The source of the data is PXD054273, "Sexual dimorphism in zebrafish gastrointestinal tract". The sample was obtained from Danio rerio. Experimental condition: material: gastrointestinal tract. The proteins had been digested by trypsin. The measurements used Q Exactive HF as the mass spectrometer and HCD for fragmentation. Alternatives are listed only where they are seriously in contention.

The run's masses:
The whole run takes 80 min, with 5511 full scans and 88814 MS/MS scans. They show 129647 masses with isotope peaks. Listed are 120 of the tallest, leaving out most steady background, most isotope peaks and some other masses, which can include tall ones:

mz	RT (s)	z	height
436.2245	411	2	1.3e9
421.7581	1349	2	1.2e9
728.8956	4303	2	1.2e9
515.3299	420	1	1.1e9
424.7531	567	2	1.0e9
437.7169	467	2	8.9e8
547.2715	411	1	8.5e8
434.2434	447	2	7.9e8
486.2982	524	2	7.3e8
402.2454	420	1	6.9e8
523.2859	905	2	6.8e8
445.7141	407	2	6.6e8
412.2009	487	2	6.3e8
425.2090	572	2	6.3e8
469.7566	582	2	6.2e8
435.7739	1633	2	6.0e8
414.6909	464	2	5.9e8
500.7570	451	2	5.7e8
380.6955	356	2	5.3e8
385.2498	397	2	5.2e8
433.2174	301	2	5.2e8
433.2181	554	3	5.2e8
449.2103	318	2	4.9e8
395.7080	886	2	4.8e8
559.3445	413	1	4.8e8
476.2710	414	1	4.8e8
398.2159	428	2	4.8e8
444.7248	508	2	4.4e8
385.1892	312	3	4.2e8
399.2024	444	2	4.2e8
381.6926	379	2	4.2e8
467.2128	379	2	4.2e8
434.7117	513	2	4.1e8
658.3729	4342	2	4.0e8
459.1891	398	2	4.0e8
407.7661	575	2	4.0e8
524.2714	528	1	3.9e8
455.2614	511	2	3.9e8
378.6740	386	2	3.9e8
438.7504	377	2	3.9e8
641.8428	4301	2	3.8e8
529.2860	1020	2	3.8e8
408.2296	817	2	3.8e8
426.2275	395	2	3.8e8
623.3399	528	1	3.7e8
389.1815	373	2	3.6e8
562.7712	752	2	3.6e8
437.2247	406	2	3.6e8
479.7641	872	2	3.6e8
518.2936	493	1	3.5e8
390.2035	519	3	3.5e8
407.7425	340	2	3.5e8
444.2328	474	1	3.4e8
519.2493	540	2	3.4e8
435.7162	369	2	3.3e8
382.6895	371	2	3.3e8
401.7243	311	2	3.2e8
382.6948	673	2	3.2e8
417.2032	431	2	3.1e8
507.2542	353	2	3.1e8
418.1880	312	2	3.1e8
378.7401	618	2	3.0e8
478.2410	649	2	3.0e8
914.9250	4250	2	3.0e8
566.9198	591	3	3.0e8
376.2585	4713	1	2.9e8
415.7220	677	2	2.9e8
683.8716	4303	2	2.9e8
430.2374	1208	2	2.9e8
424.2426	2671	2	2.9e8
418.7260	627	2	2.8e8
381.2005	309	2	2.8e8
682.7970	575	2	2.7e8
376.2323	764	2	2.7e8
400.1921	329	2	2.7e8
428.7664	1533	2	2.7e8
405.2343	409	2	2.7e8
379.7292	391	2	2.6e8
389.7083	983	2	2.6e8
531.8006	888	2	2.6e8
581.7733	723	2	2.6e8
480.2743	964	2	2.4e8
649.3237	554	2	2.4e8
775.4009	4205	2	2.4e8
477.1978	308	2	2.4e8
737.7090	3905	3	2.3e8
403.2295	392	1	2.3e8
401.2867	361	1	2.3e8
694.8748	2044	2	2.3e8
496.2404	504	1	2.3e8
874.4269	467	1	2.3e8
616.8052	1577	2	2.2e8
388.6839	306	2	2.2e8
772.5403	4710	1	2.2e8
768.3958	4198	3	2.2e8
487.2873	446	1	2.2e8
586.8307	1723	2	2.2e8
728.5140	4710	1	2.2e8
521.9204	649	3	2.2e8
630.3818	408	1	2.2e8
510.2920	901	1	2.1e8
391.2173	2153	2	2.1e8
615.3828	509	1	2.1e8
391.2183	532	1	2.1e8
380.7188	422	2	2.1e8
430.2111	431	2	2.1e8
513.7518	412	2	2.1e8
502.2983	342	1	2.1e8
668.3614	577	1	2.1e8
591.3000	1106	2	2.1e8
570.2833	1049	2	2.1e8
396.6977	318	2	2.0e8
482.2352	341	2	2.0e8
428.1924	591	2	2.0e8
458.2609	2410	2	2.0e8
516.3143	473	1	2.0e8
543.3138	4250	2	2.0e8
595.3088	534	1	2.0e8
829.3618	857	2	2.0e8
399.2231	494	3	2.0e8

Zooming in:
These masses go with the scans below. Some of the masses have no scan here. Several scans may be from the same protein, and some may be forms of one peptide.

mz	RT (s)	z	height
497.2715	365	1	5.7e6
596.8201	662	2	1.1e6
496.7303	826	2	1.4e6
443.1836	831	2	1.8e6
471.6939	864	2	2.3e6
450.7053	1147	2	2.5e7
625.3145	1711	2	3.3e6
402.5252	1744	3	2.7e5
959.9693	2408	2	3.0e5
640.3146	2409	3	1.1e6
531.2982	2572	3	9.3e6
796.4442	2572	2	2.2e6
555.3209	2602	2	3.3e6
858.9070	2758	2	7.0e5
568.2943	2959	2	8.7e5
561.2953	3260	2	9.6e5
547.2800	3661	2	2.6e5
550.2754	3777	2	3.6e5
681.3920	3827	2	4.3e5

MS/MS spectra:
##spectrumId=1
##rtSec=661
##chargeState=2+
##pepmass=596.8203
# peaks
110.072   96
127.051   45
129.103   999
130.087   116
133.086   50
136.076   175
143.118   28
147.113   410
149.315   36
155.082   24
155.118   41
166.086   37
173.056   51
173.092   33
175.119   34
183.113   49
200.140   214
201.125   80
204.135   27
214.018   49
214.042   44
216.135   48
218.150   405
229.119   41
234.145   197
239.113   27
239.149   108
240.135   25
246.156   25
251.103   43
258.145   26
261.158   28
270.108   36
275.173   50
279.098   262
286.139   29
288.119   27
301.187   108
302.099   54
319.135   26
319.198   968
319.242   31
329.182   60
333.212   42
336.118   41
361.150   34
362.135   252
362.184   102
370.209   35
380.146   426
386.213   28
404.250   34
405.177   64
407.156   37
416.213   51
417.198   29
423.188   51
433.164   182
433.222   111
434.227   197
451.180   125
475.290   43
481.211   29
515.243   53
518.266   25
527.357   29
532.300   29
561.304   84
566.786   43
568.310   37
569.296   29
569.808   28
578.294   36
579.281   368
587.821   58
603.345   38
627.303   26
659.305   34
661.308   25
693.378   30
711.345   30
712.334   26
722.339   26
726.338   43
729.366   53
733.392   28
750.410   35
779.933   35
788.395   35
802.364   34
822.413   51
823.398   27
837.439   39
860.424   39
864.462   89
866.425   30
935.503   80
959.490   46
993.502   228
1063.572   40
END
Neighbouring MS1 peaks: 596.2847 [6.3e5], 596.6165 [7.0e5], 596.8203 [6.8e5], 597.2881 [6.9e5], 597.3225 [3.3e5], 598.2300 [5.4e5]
Assignments: y1 +K at 147.113 | y2 +S at 234.145 | y3 +V at 333.212 | y4 +A at 404.250 | y5 +A at 475.290 | y6 +Q at 603.345 | y7 +F at 750.410 | y8 +N at 864.462 | y9 +E at 993.502 | y10(2+) +K at 561.304 | b2 +AK at 200.140 | b3 +E at 329.182 | b8 at 860.424 | b9 +V at 959.490 | y1-18 at 129.103 | y1-17 at 130.087 | y2-18 at 216.135 | y7-17 at 733.392 | b2-17 at 183.113 | a3 at 301.187 | precursor-18(2+) at 587.821 | AVS-18 internal at 240.135 | AVS internal at 258.145 | QAAV internal at 370.209
Proposed sequence: AKENFQAAVSK
Confidence in the match: confident

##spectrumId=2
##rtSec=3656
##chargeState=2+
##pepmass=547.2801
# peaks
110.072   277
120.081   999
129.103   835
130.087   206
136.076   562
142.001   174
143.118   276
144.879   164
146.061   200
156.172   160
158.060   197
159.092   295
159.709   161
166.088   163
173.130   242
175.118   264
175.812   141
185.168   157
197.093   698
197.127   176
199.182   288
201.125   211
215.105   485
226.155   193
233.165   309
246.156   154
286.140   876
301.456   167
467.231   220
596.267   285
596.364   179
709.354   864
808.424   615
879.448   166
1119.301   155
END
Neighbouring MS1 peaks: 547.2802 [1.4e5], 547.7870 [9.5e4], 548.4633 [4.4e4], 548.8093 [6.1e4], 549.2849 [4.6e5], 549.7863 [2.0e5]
Assignments: y1 +R at 175.118 | y3 +EY at 467.231 | y4 +E at 596.267 | y5 +L at 709.354 | y6 +V at 808.424 | y7 +A at 879.448 | b2 +[Acetyl]-TA at 215.105 | b3 +A at 286.140 | b2-18 at 197.093 | imm. Y at 136.076
Proposed sequence: [Acetyl]-TAAVLEEYR
Confidence in the match: confident

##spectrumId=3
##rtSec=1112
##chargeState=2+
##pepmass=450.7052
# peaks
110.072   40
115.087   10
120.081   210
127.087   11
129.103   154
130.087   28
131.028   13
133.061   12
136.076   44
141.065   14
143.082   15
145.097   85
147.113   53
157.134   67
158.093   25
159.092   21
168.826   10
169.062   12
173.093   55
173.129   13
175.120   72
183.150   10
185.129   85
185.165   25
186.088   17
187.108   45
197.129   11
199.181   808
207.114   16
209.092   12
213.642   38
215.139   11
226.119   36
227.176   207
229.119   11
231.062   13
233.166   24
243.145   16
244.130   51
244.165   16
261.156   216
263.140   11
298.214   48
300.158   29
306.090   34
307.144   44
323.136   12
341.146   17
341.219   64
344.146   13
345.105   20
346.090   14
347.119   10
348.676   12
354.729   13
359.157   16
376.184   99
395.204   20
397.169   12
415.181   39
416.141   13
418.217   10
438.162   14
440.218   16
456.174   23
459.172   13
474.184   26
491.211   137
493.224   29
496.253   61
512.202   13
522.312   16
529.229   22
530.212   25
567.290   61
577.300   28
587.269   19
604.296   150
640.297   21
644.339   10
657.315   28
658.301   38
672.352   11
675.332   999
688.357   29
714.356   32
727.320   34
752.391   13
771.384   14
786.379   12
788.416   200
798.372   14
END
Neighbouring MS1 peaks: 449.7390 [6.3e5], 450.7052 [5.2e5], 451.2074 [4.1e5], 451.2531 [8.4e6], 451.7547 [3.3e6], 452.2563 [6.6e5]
Assignments: y1 +K at 147.113 | y2 +C[Carbamidomethyl] at 307.144 | y3 +W at 493.224 | y5 +AY at 727.320 | b2 +TA at 173.093 | b3 +A at 244.130 | y1-18 at 129.103 | y1-17 at 130.087 | b3-18 at 226.119 | a2 at 145.097 | imm. Y at 136.076 | imm. W at 159.092
Proposed sequence: TAAYWC[Carbamidomethyl]K isolated at M+1
Confidence in the match: fairly confident

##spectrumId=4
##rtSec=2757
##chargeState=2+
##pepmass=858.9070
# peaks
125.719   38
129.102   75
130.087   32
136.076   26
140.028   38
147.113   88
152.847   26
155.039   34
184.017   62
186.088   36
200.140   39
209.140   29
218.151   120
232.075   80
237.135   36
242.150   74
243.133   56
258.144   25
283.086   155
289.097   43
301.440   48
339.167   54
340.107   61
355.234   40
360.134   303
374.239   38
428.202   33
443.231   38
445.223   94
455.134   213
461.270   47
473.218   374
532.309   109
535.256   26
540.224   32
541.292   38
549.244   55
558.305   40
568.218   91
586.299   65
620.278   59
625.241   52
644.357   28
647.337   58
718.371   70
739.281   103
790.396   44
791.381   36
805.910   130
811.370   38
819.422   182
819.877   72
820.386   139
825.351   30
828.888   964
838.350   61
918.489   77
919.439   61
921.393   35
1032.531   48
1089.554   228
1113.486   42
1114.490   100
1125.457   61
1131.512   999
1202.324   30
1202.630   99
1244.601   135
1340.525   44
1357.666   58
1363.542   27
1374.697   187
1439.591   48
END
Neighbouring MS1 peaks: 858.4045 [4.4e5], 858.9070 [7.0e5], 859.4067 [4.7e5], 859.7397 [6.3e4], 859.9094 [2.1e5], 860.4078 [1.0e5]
Assignments: y1 +K at 147.113 | y4 +NQC[Carbamidomethyl] at 549.244 | y5 +A at 620.278 | y7 +GL at 790.396 | y8 +E at 919.439 | y10 +PD at 1131.512 | y11 +I at 1244.601 | y12 +L at 1357.666 | b2 +AC[Carbamidomethyl] at 232.075 | b3 +Q at 360.134 | b4 +L at 473.218 | b5 +I at 586.299 | y1-18 at 129.102 | y1-17 at 130.087 | y10-18 at 1113.486 | y10-17 at 1114.490 | a4 at 445.223 | a5 at 558.305 | GLA internal at 242.150 | QLI internal at 355.234
Proposed sequence: AC[Carbamidomethyl]QLIPDEGLANQC[Carbamidomethyl]K
Confidence in the match: confident

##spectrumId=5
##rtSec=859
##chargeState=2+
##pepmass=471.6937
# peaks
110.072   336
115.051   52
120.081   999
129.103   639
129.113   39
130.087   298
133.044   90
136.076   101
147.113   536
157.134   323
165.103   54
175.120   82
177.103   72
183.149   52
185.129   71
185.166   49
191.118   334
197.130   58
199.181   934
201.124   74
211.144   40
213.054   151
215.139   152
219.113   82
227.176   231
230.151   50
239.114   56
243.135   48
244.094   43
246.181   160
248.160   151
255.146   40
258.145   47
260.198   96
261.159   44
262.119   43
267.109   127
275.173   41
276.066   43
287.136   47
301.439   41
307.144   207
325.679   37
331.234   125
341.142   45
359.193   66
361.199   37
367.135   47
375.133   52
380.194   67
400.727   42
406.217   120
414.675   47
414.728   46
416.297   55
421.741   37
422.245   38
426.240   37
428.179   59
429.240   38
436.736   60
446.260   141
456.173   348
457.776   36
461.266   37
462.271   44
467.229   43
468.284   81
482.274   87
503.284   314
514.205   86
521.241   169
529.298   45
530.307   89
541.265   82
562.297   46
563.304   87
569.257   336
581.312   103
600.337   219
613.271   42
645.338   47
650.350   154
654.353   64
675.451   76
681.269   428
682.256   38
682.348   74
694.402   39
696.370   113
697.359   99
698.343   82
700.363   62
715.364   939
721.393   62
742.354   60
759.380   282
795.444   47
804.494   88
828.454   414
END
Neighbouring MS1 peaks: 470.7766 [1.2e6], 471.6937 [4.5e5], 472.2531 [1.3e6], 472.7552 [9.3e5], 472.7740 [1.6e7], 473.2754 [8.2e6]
Assignments: y1 +K at 147.113 | y2 +C[Carbamidomethyl] at 307.144 | y3 +V at 406.217 | y4 +D at 521.241 | y5 +C[Carbamidomethyl] at 681.269 | y5(2+) at 341.142 | y6(2+) +F at 414.675 | b2 +GG at 115.051 | b3 +F at 262.119 | y1-18 at 129.103 | y1-17 at 130.087 | C[Carbamidomethyl]DV internal at 375.133 | imm. F at 120.081 | imm. C(cam) at 133.044
Proposed sequence: GGFC[Carbamidomethyl]DVC[Carbamidomethyl]K
Confidence in the match: confident

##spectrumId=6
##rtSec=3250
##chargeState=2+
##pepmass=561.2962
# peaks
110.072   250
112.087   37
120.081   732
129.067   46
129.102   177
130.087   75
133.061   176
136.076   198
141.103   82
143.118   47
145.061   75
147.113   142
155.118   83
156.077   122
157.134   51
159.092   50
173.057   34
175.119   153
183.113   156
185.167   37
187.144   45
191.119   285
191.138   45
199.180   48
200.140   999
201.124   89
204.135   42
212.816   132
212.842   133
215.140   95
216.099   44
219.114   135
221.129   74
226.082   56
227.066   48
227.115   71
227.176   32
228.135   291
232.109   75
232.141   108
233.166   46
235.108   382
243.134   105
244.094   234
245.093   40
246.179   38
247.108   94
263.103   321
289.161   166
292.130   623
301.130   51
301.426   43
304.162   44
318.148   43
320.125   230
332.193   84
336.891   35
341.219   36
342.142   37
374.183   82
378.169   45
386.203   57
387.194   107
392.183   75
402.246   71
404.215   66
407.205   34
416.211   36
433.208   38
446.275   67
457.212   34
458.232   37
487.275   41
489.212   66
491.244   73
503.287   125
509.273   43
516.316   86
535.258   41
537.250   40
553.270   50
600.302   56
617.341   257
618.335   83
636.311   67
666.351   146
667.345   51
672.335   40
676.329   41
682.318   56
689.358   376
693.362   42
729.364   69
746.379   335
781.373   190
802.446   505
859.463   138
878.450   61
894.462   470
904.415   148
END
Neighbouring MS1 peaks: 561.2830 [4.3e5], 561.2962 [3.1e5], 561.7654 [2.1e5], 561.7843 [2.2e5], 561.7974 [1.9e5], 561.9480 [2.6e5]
Assignments: y1 +K at 147.113 | y3 +QE at 404.215 | y4 +V at 503.287 | y5 +Y at 666.351 | y6 +D at 781.373 | y7 +L at 894.462 | b2 +NI at 228.135 | b3 +L at 341.219 | y1-18 at 129.102 | y1-17 at 130.087 | y3-18 at 386.203 | y3-17 at 387.194 | a2 at 200.140 | DYV internal at 378.169 | LDY internal at 392.183 | imm. Y at 136.076
Proposed sequence: NILDYVQEK
Confidence in the match: confident

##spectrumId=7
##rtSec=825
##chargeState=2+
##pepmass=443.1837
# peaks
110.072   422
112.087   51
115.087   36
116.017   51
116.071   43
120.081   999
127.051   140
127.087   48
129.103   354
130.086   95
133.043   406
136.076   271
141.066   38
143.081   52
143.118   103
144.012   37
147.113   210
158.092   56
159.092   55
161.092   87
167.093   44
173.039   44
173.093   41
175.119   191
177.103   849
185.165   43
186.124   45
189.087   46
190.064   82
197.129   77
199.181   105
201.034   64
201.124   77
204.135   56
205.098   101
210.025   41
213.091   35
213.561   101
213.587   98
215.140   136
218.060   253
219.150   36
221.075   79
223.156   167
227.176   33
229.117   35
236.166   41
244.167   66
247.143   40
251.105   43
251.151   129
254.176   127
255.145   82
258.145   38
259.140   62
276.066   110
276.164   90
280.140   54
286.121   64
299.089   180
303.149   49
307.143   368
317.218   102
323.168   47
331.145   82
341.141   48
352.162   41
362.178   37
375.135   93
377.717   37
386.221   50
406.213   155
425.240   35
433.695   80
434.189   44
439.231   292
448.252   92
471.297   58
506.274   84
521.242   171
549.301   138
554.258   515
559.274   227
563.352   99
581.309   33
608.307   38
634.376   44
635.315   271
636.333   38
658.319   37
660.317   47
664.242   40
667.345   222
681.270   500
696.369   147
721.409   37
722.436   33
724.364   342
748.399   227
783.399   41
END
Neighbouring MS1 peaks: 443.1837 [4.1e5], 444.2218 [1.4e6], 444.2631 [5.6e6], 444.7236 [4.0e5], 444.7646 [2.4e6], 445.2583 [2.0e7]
Relative to scan 5, the neutral mass is about 57.02 Da lighter. Recurring here: that scan's y1, y2, y3, y4, y5 and y5(2+). Shifted by that mass: scan 5's b3 to 205.098 (b2 here).
Assignments: y1 +K at 147.113 | y2 +C[Carbamidomethyl] at 307.143 | y3 +V at 406.213 | y4 +D at 521.242 | y5 +C[Carbamidomethyl] at 681.270 | y5(2+) at 341.141 | b2 +GF at 205.098 | y1-18 at 129.103 | y1-17 at 130.086 | y5-17 at 664.242 | a2 at 177.103 | C[Carbamidomethyl]DV internal at 375.135 | imm. F at 120.081 | imm. C(cam) at 133.043
Proposed sequence: GFC[Carbamidomethyl]DVC[Carbamidomethyl]K
Confidence in the match: confident

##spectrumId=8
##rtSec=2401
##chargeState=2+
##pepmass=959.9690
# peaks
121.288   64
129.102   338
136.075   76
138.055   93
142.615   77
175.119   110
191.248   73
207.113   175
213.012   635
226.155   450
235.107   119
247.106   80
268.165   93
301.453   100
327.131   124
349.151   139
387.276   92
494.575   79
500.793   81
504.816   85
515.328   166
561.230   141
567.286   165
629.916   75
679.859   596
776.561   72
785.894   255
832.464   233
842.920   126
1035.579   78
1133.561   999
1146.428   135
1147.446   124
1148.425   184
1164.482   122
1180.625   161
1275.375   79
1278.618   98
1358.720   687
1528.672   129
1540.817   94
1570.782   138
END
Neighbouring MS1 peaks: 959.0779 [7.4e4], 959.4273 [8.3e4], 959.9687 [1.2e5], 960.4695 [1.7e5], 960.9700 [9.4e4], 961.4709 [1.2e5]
Assignments: y1 +R at 175.119 | y3 +LV at 387.276 | y4 +Q at 515.328 | y9 at 1133.561 | y9(2+) at 567.286 | y11 +PK at 1358.720 | y11(2+) at 679.859 | y13 +PD at 1570.782 | y13(2+) at 785.894 | y14(2+) +N at 842.920 | b2 +SF at 235.107 | b3 +N at 349.151 | b5 +PD at 561.230 | a2 at 207.113 | PK internal at 226.155 | NPD internal at 327.131 | imm. Y at 136.075
Proposed sequence: SFNPDPKPEYNDQLVR
Confidence in the match: fairly confident

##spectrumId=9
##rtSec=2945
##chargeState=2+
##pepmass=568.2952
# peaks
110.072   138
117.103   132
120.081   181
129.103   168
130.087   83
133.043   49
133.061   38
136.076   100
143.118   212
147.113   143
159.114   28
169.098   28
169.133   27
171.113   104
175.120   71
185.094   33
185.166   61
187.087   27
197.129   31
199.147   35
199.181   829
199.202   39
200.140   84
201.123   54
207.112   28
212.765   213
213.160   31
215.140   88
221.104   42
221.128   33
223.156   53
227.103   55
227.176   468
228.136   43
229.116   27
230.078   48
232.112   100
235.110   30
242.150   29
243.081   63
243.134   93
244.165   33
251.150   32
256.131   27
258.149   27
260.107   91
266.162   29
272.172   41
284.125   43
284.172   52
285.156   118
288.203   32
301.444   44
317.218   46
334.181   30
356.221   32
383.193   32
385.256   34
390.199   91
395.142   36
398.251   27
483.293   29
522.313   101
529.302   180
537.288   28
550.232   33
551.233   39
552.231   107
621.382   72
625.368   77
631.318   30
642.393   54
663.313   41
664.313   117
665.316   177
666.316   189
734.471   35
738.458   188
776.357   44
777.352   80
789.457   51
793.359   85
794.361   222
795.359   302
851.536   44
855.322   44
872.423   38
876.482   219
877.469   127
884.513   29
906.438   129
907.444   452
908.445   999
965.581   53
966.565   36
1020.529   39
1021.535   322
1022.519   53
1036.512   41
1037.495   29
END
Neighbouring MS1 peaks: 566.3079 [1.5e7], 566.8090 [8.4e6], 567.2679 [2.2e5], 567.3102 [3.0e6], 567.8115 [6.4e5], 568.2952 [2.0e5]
Assignments: y1 +K at 147.113 | y3 +AV at 317.218 | y5 +PD at 529.302 | y6 +L at 642.393 | y7 +F at 789.457 | y8 +S at 876.482 | y9 +C[Carbamidomethyl] at 1036.512 | b2 +VC[Carbamidomethyl] at 260.107 | y1-18 at 129.103 | y1-17 at 130.087 | y6-17 at 625.368 | a2 at 232.112 | imm. F at 120.081 | imm. C(cam) at 133.043
Proposed sequence: VC[Carbamidomethyl]SFLPDAVK
Confidence in the match: fairly confident

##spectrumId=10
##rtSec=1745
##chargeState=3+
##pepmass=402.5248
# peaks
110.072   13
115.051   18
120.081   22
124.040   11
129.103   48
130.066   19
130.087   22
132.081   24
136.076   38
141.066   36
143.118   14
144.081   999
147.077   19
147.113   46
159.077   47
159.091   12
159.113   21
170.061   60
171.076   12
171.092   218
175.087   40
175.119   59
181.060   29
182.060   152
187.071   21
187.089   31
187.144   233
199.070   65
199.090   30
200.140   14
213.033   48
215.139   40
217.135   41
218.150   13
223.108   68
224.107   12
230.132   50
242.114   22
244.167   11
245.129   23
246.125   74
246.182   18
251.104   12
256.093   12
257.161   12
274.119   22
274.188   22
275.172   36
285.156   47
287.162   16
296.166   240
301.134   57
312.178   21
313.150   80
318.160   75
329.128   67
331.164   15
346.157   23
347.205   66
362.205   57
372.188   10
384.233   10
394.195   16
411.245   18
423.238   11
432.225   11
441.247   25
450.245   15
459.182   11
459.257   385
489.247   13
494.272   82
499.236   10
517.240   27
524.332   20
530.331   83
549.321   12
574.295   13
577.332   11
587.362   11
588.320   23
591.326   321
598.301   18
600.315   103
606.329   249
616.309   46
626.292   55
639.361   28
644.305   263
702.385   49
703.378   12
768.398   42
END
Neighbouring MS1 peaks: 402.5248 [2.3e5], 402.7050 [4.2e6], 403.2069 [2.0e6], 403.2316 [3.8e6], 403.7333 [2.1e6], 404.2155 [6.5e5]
Assignments: y1 +R at 175.119 | y2 +H at 312.178 | y3 +V at 411.245 | y4 +L at 524.332 | y5 +D at 639.361 | y6 +E at 768.398 | b2 +GE at 187.071 | b3-18 at 256.093 | a2 at 159.077 | imm. H at 110.072 | imm. Y at 136.076
Proposed sequence: GESYEDLVHR isolated at M+1
Confidence in the match: leaning

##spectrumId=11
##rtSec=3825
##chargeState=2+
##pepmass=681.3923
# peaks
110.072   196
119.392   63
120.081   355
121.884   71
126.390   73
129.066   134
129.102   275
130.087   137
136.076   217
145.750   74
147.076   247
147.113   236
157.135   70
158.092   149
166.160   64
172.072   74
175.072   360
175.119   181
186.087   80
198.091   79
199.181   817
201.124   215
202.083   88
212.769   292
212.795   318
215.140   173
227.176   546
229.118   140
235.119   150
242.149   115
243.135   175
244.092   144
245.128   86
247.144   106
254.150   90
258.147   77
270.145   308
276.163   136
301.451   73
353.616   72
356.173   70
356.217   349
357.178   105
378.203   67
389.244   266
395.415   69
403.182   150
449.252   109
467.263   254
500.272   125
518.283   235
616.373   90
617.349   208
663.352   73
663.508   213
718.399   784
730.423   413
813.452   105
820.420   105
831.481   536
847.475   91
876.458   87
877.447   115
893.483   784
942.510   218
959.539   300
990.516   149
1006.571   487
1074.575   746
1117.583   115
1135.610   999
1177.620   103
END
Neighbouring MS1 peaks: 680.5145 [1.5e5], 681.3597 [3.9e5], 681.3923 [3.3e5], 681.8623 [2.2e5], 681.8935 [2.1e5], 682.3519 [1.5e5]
Assignments: y1 +R at 175.119 | y2 +T at 276.163 | y3 +L at 389.244 | y5 +QV at 616.373 | y6 +N at 730.423 | y7 +Y at 893.483 | y8 +L at 1006.571 | y9 +E at 1135.610 | b2 +II at 227.176 | b3 +E at 356.217 | y1-17 at 158.092 | y7-17 at 876.458 | y9-18 at 1117.583 | a2 at 199.181 | imm. Y at 136.076
Proposed sequence: IIELYNQVLTR
Confidence in the match: confident

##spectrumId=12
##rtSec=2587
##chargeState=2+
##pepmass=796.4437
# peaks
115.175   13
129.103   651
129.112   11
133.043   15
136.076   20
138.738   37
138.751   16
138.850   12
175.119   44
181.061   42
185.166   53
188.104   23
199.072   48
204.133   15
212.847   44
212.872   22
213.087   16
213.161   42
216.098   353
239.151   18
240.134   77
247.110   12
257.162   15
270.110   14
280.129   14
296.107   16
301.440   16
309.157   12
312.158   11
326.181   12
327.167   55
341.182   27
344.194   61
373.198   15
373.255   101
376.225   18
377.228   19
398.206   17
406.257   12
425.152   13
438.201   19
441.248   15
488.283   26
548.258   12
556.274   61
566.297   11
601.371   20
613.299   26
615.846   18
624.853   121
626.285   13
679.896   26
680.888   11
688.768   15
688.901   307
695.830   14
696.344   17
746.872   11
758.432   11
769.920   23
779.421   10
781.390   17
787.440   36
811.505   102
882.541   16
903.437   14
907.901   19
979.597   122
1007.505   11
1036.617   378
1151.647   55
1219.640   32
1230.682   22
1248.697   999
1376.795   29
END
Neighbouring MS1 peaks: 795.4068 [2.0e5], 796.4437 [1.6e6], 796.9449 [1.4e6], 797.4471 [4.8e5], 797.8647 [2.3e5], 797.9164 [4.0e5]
Assignments: y1 +R at 175.119 | y3 +VV at 373.255 | y4 +D at 488.283 | y5 +I at 601.371 | y7 +PI at 811.505 | y7(2+) at 406.257 | y8 +A at 882.541 | y9 +P at 979.597 | y10 +G at 1036.617 | y11 +D at 1151.647 | y12 +P at 1248.697 | y12(2+) at 624.853 | y13 +K at 1376.795 | y13(2+) at 688.901 | b2 +SQ at 216.098 | b3 +K at 344.194 | b4 +P at 441.248 | b5 +D at 556.274 | b6 +G at 613.299 | b8 +PA at 781.390 | b12 at 1219.640 | y2-17 at 257.162 | y12-18 at 1230.682 | y12-18(2+) at 615.846 | y13-18(2+) at 679.896 | b2-17 at 199.072 | b3-18 at 326.181 | b3-17 at 327.167 | a2 at 188.104 | precursor-18(2+) at 787.440 | PD internal at 213.087 | PDG internal at 270.110 | KPD internal at 341.182 | KPDG internal at 398.206 | PDGPA internal at 438.201
Proposed sequence: SQKPDGPAPIIDVVR
Confidence in the match: confident

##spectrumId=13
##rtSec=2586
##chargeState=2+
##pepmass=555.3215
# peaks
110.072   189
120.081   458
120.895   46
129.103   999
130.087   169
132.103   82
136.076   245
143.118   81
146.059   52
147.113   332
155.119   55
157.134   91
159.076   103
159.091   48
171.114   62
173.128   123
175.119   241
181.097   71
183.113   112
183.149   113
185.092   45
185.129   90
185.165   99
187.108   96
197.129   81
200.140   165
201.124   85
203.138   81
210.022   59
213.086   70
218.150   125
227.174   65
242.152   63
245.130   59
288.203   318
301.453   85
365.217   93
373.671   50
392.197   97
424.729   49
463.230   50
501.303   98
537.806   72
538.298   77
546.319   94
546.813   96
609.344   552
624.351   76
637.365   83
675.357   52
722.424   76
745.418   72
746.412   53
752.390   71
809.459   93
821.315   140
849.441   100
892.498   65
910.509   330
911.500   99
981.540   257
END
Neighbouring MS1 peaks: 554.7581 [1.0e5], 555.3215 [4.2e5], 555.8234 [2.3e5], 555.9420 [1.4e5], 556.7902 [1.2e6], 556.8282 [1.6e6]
Assignments: y1 +K at 147.113 | y2 +A at 218.150 | y3 +F at 365.217 | y5 +PF at 609.344 | y6 +I at 722.424 | y7 +S at 809.459 | y8 +T at 910.509 | y9 +A at 981.540 | b2 +KA at 200.140 | b5 +TSI at 501.303 | b7 +PF at 745.418 | b8 +F at 892.498 | y1-18 at 129.103 | y1-17 at 130.087 | y2-17 at 201.124 | b2-17 at 183.113 | b5-18(2+) at 242.152 | precursor-18(2+) at 546.319 | precursor-17(2+) at 546.813 | PF internal at 245.130 | PFF internal at 392.197 | imm. F at 120.081
Proposed sequence: KATSIPFFAK
Confidence in the match: confident

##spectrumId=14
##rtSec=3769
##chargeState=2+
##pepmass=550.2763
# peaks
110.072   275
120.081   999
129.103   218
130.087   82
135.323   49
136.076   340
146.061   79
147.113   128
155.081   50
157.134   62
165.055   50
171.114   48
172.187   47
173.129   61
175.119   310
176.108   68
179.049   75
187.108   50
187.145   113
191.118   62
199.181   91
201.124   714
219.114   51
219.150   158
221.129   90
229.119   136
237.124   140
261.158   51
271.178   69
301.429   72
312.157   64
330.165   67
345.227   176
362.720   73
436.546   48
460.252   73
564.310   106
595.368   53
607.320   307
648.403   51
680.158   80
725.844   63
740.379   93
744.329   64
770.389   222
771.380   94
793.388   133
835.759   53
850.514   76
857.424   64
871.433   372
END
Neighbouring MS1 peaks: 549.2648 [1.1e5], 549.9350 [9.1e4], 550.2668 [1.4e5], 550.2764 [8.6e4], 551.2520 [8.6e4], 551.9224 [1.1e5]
Assignments: y1 +R at 175.119 | y3 +GL at 345.227 | y4 +D at 460.252 | y5 +F at 607.320 | y6 +Y at 770.389 | y7 +T at 871.433 | b2 +DI at 229.119 | b3 +T at 330.165 | y2-17 at 271.178 | b3-18 at 312.157 | a2 at 201.124 | GL internal at 171.114 | imm. F at 120.081 | imm. Y at 136.076
Proposed sequence: DITYFDGLR
Confidence in the match: fairly confident

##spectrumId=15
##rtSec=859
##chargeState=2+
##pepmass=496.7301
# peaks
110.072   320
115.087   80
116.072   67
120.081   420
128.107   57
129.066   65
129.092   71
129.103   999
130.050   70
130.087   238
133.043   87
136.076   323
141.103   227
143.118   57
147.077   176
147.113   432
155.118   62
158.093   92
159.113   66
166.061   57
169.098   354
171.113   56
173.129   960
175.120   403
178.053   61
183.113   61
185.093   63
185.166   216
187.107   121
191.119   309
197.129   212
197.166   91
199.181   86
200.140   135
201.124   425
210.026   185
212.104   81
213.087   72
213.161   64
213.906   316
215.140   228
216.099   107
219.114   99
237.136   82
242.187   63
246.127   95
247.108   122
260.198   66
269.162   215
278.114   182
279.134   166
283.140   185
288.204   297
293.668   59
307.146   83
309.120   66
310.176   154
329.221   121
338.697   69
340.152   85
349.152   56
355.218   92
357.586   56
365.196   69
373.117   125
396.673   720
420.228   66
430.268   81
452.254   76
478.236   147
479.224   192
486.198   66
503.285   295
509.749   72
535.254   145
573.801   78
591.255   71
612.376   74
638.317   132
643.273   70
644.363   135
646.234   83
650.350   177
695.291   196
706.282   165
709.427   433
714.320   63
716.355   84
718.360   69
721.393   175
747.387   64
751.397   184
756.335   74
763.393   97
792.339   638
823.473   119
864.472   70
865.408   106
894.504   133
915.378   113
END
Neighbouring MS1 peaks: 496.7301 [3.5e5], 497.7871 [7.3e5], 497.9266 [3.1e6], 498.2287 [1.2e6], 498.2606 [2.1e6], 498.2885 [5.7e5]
Assignments: y1 +K at 147.113 | y2 +C[Carbamidomethyl] at 307.146 | y3 +L at 420.228 | y4 +D at 535.254 | y5 +C[Carbamidomethyl] at 695.291 | y6 +P at 792.339 | y6(2+) at 396.673 | b2 +TV at 201.124 | y1-18 at 129.103 | y1-17 at 130.087 | b2-18 at 183.113 | a2 at 173.129 | PC[Carbamidomethyl]D internal at 373.117 | PC[Carbamidomethyl]DLC[Carbamidomethyl] internal at 646.234 | imm. C(cam) at 133.043
Proposed sequence: TVPC[Carbamidomethyl]DLC[Carbamidomethyl]K
Confidence in the match: confident

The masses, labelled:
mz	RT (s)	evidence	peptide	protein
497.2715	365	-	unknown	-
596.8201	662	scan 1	AKENFQAAVSK	cpt2
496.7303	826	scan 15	TVPC[Carbamidomethyl]DLC[Carbamidomethyl]K	psap
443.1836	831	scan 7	GFC[Carbamidomethyl]DVC[Carbamidomethyl]K	psap
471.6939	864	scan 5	GGFC[Carbamidomethyl]DVC[Carbamidomethyl]K	psap
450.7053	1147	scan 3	TAAYWC[Carbamidomethyl]K isolated at M+1	dpyd
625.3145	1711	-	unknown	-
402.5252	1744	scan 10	GESYEDLVHR isolated at M+1 (uncertain)	a variant or close relative of pfkfb2b, if the peptide is right
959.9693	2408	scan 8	SFNPDPKPEYNDQLVR	cpt2
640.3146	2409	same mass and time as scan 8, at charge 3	SFNPDPKPEYNDQLVR	cpt2
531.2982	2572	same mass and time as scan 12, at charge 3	SQKPDGPAPIIDVVR	rpl27a
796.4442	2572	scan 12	SQKPDGPAPIIDVVR	rpl27a
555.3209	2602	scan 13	KATSIPFFAK	dpyd
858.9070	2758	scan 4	AC[Carbamidomethyl]QLIPDEGLANQC[Carbamidomethyl]K	psap
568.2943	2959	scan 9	VC[Carbamidomethyl]SFLPDAVK	psap
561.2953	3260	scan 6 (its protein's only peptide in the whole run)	NILDYVQEK	Tetraspanin-15 (Q568F4) (rests on one peptide)
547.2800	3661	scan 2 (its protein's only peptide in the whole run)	[Acetyl]-TAAVLEEYR	renbp (rests on one peptide)
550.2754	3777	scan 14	DITYFDGLR	pkp3a
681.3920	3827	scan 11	IIELYNQVLTR	pkp3a

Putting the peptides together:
- Scans 1 and 8: 2 peptides of Carnitine O-palmitoyltransferase 2, mitochondrial (cpt2, Q5U3U3). These scans cover residues 148-163 and 442-452 of its 669 residues.
- Scans 3 and 13: 2 peptides of Dihydropyrimidine dehydrogenase [NADP(+)] (dpyd, Q6NYG8). These scans cover residues 617-623 and 700-709 of its 1022 residues.
- Scans 4, 5, 7, 9 and 15: 5 peptides of Prosaposin (psap, E7FCT1). These scans cover residues 58-65, 91-105, 404-411 and 437-446 of its 522 residues.
- Scans 11 and 14: 2 peptides of Plakophilin-3a (pkp3a, Q1JPT2). These scans cover residues 676-686 and 807-815 of its 869 residues.